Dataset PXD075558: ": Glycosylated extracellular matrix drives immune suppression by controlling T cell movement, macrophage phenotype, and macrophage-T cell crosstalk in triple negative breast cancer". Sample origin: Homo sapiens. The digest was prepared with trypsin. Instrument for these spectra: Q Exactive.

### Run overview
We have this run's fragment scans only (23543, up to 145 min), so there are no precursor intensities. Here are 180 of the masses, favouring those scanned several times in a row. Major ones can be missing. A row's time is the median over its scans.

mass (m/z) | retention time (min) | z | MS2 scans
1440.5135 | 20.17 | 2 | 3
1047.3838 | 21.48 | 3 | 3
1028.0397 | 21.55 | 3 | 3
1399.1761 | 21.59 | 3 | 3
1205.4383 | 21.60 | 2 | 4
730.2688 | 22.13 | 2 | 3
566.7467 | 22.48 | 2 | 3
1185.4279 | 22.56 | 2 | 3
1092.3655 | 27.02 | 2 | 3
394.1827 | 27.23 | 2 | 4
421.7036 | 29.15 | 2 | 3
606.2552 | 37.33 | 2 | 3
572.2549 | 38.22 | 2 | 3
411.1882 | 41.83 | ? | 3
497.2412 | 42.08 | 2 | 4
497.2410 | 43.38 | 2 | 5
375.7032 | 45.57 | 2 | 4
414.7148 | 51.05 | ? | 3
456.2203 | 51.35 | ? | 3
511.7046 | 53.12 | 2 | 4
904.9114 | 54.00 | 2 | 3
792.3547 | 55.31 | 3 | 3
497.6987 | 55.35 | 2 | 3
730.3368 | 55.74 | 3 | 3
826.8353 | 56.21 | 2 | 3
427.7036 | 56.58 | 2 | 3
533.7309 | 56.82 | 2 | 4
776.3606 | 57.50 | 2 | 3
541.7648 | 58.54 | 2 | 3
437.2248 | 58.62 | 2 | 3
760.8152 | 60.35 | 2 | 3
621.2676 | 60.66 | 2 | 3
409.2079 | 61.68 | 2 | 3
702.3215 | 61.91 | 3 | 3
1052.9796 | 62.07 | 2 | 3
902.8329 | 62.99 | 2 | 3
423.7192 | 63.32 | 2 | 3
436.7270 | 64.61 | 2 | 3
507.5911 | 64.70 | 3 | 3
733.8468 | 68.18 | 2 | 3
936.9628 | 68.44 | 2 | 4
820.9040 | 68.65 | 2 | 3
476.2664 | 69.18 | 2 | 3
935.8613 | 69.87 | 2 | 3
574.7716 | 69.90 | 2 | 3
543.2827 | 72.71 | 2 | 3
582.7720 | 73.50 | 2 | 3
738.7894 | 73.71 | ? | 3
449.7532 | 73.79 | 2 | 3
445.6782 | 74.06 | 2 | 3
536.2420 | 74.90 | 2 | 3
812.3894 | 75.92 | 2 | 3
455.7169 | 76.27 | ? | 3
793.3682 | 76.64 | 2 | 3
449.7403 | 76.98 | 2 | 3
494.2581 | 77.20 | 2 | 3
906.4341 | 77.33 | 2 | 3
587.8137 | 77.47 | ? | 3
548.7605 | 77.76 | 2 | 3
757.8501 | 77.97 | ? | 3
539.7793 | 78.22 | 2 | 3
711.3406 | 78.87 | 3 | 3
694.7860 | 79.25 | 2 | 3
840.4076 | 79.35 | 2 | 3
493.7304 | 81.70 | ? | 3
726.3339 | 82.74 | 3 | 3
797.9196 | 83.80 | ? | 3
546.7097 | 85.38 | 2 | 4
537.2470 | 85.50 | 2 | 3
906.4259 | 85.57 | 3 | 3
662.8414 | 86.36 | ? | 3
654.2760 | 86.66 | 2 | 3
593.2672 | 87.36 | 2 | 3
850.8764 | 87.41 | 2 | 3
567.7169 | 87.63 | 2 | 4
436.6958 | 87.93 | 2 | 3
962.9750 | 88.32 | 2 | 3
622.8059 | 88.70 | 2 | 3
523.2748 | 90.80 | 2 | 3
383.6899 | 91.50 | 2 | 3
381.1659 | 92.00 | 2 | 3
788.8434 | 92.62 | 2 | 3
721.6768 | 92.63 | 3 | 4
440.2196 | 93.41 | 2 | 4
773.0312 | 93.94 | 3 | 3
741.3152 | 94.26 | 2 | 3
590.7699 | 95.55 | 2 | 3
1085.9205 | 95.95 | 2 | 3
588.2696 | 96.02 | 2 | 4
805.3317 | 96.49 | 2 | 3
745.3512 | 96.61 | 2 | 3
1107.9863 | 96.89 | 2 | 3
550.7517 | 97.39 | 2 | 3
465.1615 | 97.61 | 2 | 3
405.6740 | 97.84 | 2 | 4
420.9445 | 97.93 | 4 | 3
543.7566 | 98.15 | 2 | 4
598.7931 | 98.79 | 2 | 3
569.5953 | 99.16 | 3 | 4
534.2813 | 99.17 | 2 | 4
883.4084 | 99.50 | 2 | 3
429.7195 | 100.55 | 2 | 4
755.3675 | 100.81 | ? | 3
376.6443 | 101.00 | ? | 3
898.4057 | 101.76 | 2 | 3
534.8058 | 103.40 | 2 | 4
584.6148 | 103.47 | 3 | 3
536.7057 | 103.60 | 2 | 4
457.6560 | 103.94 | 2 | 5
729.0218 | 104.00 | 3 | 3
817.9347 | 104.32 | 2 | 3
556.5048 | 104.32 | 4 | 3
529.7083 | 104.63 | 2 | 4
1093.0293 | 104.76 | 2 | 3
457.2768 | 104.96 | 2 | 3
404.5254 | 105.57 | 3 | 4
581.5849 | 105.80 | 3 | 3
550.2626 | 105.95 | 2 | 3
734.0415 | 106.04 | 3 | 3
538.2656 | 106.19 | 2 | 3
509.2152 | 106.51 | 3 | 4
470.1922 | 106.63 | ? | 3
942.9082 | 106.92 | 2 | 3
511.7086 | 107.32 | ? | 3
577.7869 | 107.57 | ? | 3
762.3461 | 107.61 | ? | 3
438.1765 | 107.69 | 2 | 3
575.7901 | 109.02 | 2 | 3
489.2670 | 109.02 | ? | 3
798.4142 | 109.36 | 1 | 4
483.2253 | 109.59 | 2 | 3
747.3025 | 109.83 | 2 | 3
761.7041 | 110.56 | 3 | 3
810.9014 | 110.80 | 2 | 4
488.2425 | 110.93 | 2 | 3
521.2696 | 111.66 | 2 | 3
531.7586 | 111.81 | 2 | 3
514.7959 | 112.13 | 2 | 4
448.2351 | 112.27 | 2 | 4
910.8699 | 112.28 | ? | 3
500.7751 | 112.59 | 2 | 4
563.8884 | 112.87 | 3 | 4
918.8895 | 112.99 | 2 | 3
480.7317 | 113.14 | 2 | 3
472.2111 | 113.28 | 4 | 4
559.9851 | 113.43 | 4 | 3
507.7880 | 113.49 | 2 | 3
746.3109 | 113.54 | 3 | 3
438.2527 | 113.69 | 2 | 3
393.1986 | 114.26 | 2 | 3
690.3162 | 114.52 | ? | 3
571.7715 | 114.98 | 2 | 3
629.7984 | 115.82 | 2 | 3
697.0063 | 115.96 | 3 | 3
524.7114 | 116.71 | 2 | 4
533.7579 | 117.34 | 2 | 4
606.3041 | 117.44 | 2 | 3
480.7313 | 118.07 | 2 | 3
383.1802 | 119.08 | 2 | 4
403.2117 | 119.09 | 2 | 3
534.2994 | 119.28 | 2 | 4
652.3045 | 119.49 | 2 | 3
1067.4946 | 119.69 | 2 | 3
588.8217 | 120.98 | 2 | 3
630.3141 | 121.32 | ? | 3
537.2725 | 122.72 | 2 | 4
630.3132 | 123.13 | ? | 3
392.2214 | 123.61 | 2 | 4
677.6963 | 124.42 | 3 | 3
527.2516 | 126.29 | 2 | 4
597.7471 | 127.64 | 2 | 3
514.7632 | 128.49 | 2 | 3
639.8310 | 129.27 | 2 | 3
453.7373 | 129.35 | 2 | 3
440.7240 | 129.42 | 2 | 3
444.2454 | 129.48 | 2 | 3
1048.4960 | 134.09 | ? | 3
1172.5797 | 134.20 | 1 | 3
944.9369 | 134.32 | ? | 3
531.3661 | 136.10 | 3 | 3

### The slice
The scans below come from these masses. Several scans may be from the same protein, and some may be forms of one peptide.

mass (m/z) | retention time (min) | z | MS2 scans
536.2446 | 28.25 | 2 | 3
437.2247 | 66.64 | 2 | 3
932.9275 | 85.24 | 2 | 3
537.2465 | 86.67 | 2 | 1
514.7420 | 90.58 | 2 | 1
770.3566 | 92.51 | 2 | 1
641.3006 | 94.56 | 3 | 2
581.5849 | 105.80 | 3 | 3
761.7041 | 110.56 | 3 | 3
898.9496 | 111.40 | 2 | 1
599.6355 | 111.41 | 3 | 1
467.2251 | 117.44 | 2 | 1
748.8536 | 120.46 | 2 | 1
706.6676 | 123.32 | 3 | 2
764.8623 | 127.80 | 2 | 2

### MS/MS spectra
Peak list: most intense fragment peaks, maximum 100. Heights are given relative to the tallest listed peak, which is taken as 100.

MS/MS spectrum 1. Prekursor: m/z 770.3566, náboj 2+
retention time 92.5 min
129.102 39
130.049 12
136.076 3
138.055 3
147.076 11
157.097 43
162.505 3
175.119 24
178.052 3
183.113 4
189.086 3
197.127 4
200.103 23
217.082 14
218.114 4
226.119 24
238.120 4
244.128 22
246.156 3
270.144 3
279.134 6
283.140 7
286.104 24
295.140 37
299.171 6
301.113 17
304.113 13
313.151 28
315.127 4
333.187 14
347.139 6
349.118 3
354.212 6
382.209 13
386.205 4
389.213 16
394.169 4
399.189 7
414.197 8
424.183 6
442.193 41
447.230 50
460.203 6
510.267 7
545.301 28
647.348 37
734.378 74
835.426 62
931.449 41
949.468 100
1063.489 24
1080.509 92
Top candidate: [Carbamyl]-LSSEMNTSTVNSAR, high
From: Lamin-B1 (LMNB1, P20700)
Marked peaks: 175.119: y1 +R, 246.156: y2 +A, 333.187: y3 +S, 447.230: y4 +N, 647.348: y6 +TV, 734.378: y7 +S, 835.426: y8 +T, 949.468: y9 +N, 1080.509: y10 +M, 157.097: b1 +[Carbamyl]-L, 244.128: b2 +S, 460.203: b4 +SE, 931.449: y9-H2O, 1063.489: y10-NH3, 226.119: b2-H2O, 313.151: b3-H2O, 442.193: b4-H2O, 129.102: a1, 189.086: int(TS), 217.082: int(SE), 286.104: int(SSE-H2O), 304.113: int(SSE), 347.139: int(MNT)

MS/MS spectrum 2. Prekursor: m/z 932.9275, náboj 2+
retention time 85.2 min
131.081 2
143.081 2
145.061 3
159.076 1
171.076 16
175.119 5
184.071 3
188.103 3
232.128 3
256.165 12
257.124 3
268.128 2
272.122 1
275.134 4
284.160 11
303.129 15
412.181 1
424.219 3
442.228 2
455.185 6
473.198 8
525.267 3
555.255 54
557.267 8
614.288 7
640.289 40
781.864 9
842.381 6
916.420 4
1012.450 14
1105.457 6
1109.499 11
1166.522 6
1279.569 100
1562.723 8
Top candidate: unidentified

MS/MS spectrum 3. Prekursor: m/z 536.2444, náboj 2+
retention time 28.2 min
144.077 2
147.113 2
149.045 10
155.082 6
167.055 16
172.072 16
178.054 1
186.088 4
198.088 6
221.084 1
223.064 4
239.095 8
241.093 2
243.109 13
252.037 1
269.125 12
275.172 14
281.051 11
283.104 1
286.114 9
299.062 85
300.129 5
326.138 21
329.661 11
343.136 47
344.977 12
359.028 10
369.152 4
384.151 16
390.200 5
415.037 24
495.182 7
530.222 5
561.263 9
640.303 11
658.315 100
Top candidate: [Carbamyl]-GANGAPGNDGAK, high
From: Collagen alpha-1(I) chain (COL1A1, P02452)
Marked peaks: 147.113: y1 +K, 275.172: y3 +GA, 390.200: y4 +D, 561.263: y6 +GN, 658.315: y7 +P, 329.661: y7^2, 172.072: b2 +[Carbamyl]-GA, 286.114: b3 +N, 343.136: b4 +G, 640.303: y7-H2O, 144.077: a2, 155.082: int(PG), 186.088: int(AN), 243.109: int(ANG), 269.125: int(PGN), 384.151: int(PGND)

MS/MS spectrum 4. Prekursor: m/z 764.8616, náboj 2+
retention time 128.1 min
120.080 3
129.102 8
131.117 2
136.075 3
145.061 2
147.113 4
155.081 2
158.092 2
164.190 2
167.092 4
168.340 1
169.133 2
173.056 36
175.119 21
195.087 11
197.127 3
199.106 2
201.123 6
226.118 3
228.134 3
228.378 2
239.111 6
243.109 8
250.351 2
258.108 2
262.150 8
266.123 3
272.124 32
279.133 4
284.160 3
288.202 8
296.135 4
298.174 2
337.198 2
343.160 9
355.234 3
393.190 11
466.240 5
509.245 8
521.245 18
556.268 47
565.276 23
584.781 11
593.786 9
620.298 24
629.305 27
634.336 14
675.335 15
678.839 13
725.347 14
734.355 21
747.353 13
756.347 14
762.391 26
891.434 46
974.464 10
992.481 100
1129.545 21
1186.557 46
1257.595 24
Top candidate: [Carbamyl]-EVAGHTEQLQMSR, high
From: Keratin, type I cytoskeletal 19 (KRT19, P08727) (or a close relative)
Marked peaks: 175.119: y1 +R, 262.150: y2 +S, 393.190: y3 +M, 521.245: y4 +Q, 634.336: y5 +L, 762.391: y6 +Q, 891.434: y7 +E, 992.481: y8 +T, 1129.545: y9 +H, 565.276: y9^2, 1186.557: y10 +G, 593.786: y10^2, 1257.595: y11 +A, 629.305: y11^2, 678.839: y12^2 +V, 173.056: b1 +[Carbamyl]-E, 272.124: b2 +V, 343.160: b3 +A, 158.092: y1-NH3, 974.464: y8-H2O, 556.268: y9-H2O^2, 584.781: y10-H2O^2, 620.298: y11-H2O^2, 145.061: a1, 756.347: precursor-NH3^2, 167.092: int(GH-CO), 195.087: int(GH), 228.134: int(VAG), 239.111: int(HT), 258.108: int(EQ), 266.123: int(AGH), 296.135: int(GHT)

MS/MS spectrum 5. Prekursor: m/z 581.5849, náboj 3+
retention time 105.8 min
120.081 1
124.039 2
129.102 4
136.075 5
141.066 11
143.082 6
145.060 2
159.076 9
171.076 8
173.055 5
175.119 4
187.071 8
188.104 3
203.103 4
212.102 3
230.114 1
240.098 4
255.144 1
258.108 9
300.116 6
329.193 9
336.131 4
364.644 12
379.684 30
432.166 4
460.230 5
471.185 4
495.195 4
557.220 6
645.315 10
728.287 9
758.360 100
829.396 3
Top candidate: GEP[Oxidation]GSP[Oxidation]GENGAP[Oxidation]GQMGPR, moderate
From: Collagen alpha-1(I) chain (COL1A1, P02452), if the peptide is right
Marked peaks: 175.119: y1 +R, 329.193: y3 +GP, 460.230: y4 +M, 645.315: y6 +GQ, 758.360: y7 +P[Oxidation], 379.684: y7^2, 829.396: y8 +A, 187.071: b2 +GE, 300.116: b3 +P[Oxidation], 557.220: b6 +GSP[Oxidation], 255.144: y2-NH3, 159.076: a2, 143.082: int(P[Oxidation]G-CO), 145.060: int(GS), 171.076: int(P[Oxidation]G), 240.098: int(P[Oxidation]GS-H2O), 258.108: int(P[Oxidation]GS), 471.185: int(P[Oxidation]GENG)

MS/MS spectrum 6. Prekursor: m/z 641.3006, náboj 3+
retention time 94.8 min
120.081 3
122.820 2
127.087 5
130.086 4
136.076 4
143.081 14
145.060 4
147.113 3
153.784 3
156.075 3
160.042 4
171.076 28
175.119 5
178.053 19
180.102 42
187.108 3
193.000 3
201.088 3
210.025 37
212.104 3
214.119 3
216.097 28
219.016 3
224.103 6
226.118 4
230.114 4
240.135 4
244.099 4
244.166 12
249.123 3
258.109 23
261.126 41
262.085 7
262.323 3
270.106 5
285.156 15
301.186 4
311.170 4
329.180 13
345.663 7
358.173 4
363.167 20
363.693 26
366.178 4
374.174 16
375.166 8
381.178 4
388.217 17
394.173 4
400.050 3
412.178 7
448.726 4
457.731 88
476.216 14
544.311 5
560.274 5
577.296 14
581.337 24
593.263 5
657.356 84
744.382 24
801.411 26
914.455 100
Top candidate: DGPP[Oxidation]GPAGNTGAP[Oxidation]GSP[Oxidation]GVSGPK, very low
From: Collagen alpha-1(III) chain (COL3A1, P02461), if the peptide is right
Marked peaks: 147.113: y1 +K, 244.166: y2 +P, 301.186: y3 +G, 388.217: y4 +S, 544.311: y6 +GV, 657.356: y7 +P[Oxidation], 329.180: y7^2, 744.382: y8 +S, 801.411: y9 +G, 914.455: y10 +P[Oxidation], 457.731: y10^2, 270.106: b3 +DGP, 130.086: y1-NH3, 363.693: y8-H2O^2, 448.726: y10-H2O^2, 145.060: a2, 143.081: int(P[Oxidation]G-CO), 171.076: int(P[Oxidation]G), 187.108: int(VS), 201.088: int(SP[Oxidation]), 212.104: int(TGA-H2O), 216.097: int(NT), 226.118: int(GPA), 230.114: int(TGA), 258.109: int(P[Oxidation]GS)

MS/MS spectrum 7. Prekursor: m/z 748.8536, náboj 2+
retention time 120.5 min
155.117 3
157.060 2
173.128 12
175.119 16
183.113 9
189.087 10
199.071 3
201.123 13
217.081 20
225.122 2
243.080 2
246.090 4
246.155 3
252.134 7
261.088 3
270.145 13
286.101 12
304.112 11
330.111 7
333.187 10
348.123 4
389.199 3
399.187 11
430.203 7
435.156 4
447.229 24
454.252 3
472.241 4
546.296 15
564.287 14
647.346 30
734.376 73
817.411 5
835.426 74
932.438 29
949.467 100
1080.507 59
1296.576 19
Compared with scan 1, this peptide measures about 43.01 Da lighter. Shared peaks include that scan's y2, y3, y4, y6, y7, y8, y9 and y10. Shifted by that mass: that scan's b2 to 201.123.
Top candidate: LSSEMNTSTVNSAR, very high
From: Lamin-B1 (LMNB1, P20700)
Marked peaks: 175.119: y1 +R, 246.155: y2 +A, 333.187: y3 +S, 447.229: y4 +N, 546.296: y5 +V, 647.346: y6 +T, 734.376: y7 +S, 835.426: y8 +T, 949.467: y9 +N, 1080.507: y10 +M, 1296.576: y12 +SE, 201.123: b2 +LS, 430.203: y4-NH3, 817.411: y8-H2O, 932.438: y9-NH3, 183.113: b2-H2O, 270.145: b3-H2O, 399.187: b4-H2O, 173.128: a2, 189.087: int(TS), 199.071: int(SE-H2O), 217.081: int(SE), 243.080: int(EM-H2O), 246.090: int(MN), 261.088: int(EM), 286.101: int(SSE-H2O), 304.112: int(SSE), 330.111: int(SEM-H2O), 348.123: int(SEM), 389.199: int(TSTV), 435.156: int(SSEM)

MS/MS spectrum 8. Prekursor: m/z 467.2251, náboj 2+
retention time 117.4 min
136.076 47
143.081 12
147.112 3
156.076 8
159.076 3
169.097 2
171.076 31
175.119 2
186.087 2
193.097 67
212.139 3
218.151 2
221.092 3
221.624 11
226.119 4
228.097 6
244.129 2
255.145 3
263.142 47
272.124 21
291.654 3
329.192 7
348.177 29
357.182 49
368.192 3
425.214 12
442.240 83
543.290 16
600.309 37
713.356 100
Top candidate: GYP[Oxidation]GTP[Oxidation]GPR, moderate
From: Collagen alpha-1(IV) chain (COL4A1, P02462), if the peptide is right
Marked peaks: 175.119: y1 +R, 329.192: y3 +GP, 442.240: y4 +P[Oxidation], 221.624: y4^2, 543.290: y5 +T, 600.309: y6 +G, 713.356: y7 +P[Oxidation], 357.182: y7^2, 221.092: b2 +GY, 255.145: y2-NH3, 425.214: y4-NH3, 263.142: y5-H2O^2, 291.654: y6-H2O^2, 348.177: y7-H2O^2, 193.097: a2, 143.081: int(P[Oxidation]G-CO), 159.076: int(GT), 171.076: int(P[Oxidation]G), 272.124: int(P[Oxidation]GT), 136.076: immonium Y

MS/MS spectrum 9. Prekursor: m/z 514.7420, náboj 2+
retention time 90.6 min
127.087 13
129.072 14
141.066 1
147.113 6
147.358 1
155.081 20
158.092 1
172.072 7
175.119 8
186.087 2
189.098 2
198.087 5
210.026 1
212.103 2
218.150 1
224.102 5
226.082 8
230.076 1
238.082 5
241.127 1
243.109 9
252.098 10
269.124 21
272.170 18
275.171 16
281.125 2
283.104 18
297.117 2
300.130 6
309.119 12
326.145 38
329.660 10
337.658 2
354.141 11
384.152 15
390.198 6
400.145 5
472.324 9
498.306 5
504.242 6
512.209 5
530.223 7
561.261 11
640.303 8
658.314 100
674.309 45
Compared with scan 3, the neutral mass is about 43.00 Da lighter. Recurring here: that scan's y1, y3, y4, y6, y7 and y7^2. Moved by the same mass: that scan's b3 to 243.109, b4 to 300.130.
Top candidate: GANGAPGNDGAK, very high
From: Collagen alpha-1(I) chain (COL1A1, P02452)
Marked peaks: 147.113: y1 +K, 218.150: y2 +A, 275.171: y3 +G, 390.198: y4 +D, 504.242: y5 +N, 561.261: y6 +G, 658.314: y7 +P, 329.660: y7^2, 243.109: b3 +GAN, 300.130: b4 +G, 640.303: y7-H2O, 226.082: b3-NH3, 283.104: b4-NH3, 354.141: b5-NH3, 127.087: int(PG-CO), 155.081: int(PG), 158.092: int(AN-CO), 172.072: int(NG), 186.087: int(AN), 230.076: int(ND), 269.124: int(PGN), 384.152: int(PGND), 512.209: int(PGNDGA)

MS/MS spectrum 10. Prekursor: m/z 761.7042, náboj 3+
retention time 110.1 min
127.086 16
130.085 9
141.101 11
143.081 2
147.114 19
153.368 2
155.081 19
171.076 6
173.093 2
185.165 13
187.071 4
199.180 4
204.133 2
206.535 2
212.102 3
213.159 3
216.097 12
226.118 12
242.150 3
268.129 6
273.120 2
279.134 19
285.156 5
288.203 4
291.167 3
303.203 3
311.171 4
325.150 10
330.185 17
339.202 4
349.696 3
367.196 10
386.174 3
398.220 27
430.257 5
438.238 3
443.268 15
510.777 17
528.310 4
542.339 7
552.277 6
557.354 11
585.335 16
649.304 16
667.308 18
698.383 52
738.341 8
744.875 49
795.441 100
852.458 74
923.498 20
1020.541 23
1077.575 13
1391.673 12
Top candidate: GEGGPP[Oxidation]GVAGPP[Oxidation]GGSGPAGPP[Oxidation]GPQGVK, moderate
From: Collagen alpha-1(III) chain (COL3A1, P02461), if the peptide is right
Marked peaks: 147.114: y1 +K, 303.203: y3 +GV, 528.310: y5 +PQ, 585.335: y6 +G, 698.383: y7 +P[Oxidation], 349.696: y7^2, 795.441: y8 +P, 398.220: y8^2, 852.458: y9 +G, 923.498: y10 +A, 1020.541: y11 +P, 510.777: y11^2, 1077.575: y12 +G, 1391.673: y16, 744.875: y17^2 +P, 187.071: b2 +GE, 667.308: b8, 738.341: b9 +A, 130.085: y1-NH3, 649.304: b8-H2O, 216.097: a3, 127.086: int(GP-CO), 143.081: int(P[Oxidation]G-CO), 155.081: int(GP), 171.076: int(P[Oxidation]G), 212.102: int(GGP), 226.118: int(PQ), 268.129: int(GPP[Oxidation]), 285.156: int(QGV), 325.150: int(GGPP[Oxidation]), 367.196: int(PP[Oxidation]GV), 438.238: int(PP[Oxidation]GVA), 552.277: int(P[Oxidation]GPQGV)

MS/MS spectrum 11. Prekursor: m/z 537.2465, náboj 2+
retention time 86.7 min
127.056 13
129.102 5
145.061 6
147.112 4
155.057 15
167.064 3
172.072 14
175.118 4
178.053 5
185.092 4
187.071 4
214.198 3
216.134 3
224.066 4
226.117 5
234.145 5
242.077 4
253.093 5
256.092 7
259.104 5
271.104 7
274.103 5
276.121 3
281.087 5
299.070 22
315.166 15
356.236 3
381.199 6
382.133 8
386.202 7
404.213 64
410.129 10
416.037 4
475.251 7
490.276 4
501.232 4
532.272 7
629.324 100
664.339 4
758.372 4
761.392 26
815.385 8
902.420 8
Top candidate: GNSGEPGAP[Oxidation]GSK, moderate
From: Collagen alpha-1(I) chain (COL1A1, P02452), if the peptide is right
Marked peaks: 147.112: y1 +K, 234.145: y2 +S, 404.213: y4 +P[Oxidation]G, 475.251: y5 +A, 532.272: y6 +G, 629.324: y7 +P, 315.166: y7^2, 758.372: y8 +E, 815.385: y9 +G, 902.420: y10 +S, 172.072: b2 +GN, 259.104: b3 +S, 129.102: y1-H2O, 216.134: y2-H2O, 386.202: y4-H2O, 242.077: b3-NH3, 145.061: int(SG), 185.092: int(AP[Oxidation]), 187.071: int(GE), 226.117: int(PGA), 256.092: int(SGE-H2O), 274.103: int(SGE)

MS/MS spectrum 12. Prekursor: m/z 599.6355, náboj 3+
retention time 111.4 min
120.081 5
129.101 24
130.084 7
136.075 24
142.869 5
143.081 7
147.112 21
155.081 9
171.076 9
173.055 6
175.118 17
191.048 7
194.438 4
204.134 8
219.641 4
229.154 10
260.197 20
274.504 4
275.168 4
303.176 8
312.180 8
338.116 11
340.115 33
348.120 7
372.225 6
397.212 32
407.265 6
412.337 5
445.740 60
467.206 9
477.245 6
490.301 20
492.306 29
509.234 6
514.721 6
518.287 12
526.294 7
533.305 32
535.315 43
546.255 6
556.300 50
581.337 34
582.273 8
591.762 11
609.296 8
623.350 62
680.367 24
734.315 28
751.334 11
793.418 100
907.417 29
Top candidate: VGPP[Oxidation]GPSGNAGPP[Oxidation]GPPGPAGK, very low
From: Collagen alpha-1(I) chain (COL1A1, P02452), if the peptide is right
Marked peaks: 147.112: y1 +K, 204.134: y2 +G, 275.168: y3 +A, 372.225: y4 +P, 526.294: y6 +PG, 623.350: y7 +P, 312.180: y7^2, 680.367: y8 +G, 793.418: y9 +P[Oxidation], 397.212: y9^2, 445.740: y10^2 +P, 907.417: b11, 130.084: y1-NH3, 129.101: a2, 143.081: int(P[Oxidation]G-CO), 155.081: int(GP), 171.076: int(P[Oxidation]G), 477.245: int(PPGPAG), 509.234: int(PP[Oxidation]GPSG)

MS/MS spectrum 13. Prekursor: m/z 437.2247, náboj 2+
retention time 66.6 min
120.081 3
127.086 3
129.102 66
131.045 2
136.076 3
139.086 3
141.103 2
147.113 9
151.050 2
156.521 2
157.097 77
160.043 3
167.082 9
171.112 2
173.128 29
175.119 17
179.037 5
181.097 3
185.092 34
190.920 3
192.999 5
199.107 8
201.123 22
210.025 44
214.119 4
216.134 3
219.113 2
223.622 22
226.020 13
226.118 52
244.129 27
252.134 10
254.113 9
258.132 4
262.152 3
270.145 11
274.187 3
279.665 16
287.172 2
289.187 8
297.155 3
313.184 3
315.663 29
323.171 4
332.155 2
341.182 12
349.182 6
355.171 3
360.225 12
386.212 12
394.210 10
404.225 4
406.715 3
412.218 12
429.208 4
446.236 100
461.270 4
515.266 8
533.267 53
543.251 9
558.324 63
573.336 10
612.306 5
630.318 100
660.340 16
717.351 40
Top candidate: [Carbamyl]-LSPSPSSR, high
From: Lamin-B1 (LMNB1, P20700) (or a close relative)
Marked peaks: 175.119: y1 +R, 262.152: y2 +S, 349.182: y3 +S, 446.236: y4 +P, 223.622: y4^2, 533.267: y5 +S, 630.318: y6 +P, 315.663: y6^2, 717.351: y7 +S, 157.097: b1 +[Carbamyl]-L, 244.129: b2 +S, 341.182: b3 +P, 332.155: y3-NH3, 429.208: y4-NH3, 258.132: y5-H2O^2, 226.118: b2-H2O, 323.171: b3-H2O, 129.102: a1, 216.134: a2, 313.184: a3, 167.082: int(SP-H2O), 185.092: int(SP)

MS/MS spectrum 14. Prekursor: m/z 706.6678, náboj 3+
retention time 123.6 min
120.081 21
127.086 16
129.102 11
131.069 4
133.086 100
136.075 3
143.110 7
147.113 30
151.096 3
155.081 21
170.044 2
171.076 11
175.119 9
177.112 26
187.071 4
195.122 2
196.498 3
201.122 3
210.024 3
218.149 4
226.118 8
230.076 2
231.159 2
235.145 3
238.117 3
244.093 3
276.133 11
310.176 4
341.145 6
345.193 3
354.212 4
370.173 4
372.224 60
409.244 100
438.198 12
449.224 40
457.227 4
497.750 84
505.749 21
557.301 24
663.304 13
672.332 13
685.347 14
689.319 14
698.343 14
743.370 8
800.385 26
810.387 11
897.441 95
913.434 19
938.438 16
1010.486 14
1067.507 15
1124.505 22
Top candidate: GEPGPP[Oxidation]GPAGFAGPP[Oxidation]GADGQPGAK, low; or GEPGPP[Oxidation]GPAGFAGP[Oxidation]PGADGQPGAK, very low
From: Collagen alpha-1(I) chain (COL1A1, P02452), if the peptide is right
Marked peaks, assuming the first: 147.113: y1 +K, 218.149: y2 +A, 372.224: y4 +PG, 557.301: y6 +GQ, 672.332: y7 +D, 743.370: y8 +A, 800.385: y9 +G, 913.434: y10 +P[Oxidation], 457.227: y10^2, 1010.486: y11 +P, 505.749: y11^2, 1067.507: y12 +G, 187.071: b2 +GE, 341.145: b4 +PG, 438.198: b5 +P, 129.102: y1-H2O, 201.122: y2-NH3, 354.212: y4-H2O, 663.304: y15-NH3^2, 698.343: y16-H2O^2, 226.118: int(GPA), 244.093: int(GAD), 276.133: int(AGF), 120.081: immonium F

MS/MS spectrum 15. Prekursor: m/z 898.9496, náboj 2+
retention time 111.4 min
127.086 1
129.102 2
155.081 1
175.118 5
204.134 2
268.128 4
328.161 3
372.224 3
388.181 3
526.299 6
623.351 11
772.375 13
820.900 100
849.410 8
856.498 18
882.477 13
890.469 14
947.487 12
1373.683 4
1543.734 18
Top candidate: VGPP[Oxidation]GPSGNAGPP[Oxidation]GPPGPAGK, moderate
From: Collagen alpha-1(I) chain (COL1A1, P02452), if the peptide is right
Marked peaks: 204.134: y2 +GK, 372.224: y4 +PA, 526.299: y6 +PG, 623.351: y7 +P, 890.469: y10 +PP[Oxidation]G, 947.487: y11 +G, 1373.683: y16, 1543.734: y18 +P[Oxidation]G, 772.375: y18^2, 820.900: y19^2 +P, 849.410: y20^2 +G, 129.102: a2, 127.086: int(GP-CO), 155.081: int(GP), 268.128: int(GPP[Oxidation])

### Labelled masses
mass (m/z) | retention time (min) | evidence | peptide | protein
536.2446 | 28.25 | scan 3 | [Carbamyl]-GANGAPGNDGAK | COL1A1
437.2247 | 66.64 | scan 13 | [Carbamyl]-LSPSPSSR | LMNB1 (or a close relative)
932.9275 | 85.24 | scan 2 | not assigned | -
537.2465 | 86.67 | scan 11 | GNSGEPGAP[Oxidation]GSK (uncertain) | COL1A1, if the peptide is right
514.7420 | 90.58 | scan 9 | GANGAPGNDGAK | COL1A1
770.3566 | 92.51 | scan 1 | [Carbamyl]-LSSEMNTSTVNSAR | LMNB1
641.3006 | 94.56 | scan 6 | DGPP[Oxidation]GPAGNTGAP[Oxidation]GSP[Oxidation]GVSGPK (only a guess) | COL3A1, if the peptide is right
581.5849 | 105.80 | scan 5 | GEP[Oxidation]GSP[Oxidation]GENGAP[Oxidation]GQMGPR (uncertain) | COL1A1, if the peptide is right
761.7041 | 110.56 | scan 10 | GEGGPP[Oxidation]GVAGPP[Oxidation]GGSGPAGPP[Oxidation]GPQGVK (uncertain) | COL3A1, if the peptide is right
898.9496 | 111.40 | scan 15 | VGPP[Oxidation]GPSGNAGPP[Oxidation]GPPGPAGK (uncertain) | COL1A1, if the peptide is right
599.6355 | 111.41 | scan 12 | VGPP[Oxidation]GPSGNAGPP[Oxidation]GPPGPAGK (only a guess) | COL1A1, if the peptide is right
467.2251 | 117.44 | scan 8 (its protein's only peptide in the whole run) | GYP[Oxidation]GTP[Oxidation]GPR (uncertain) | COL4A1, if the peptide is right (rests on one peptide)
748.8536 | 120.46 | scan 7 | LSSEMNTSTVNSAR | LMNB1
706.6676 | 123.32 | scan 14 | GEPGPP[Oxidation]GPAGFAGPP[Oxidation]GADGQPGAK (uncertain) | COL1A1, if the peptide is right
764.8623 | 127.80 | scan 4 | [Carbamyl]-EVAGHTEQLQMSR | KRT19 (or a close relative)

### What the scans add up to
- Scans 1, 7 and 13: 2 peptides of Lamin-B1 (LMNB1, P20700). These scans cover residues 277-290 and 390-397 of its 586 residues. 1 of the peptides could also come from a close relative.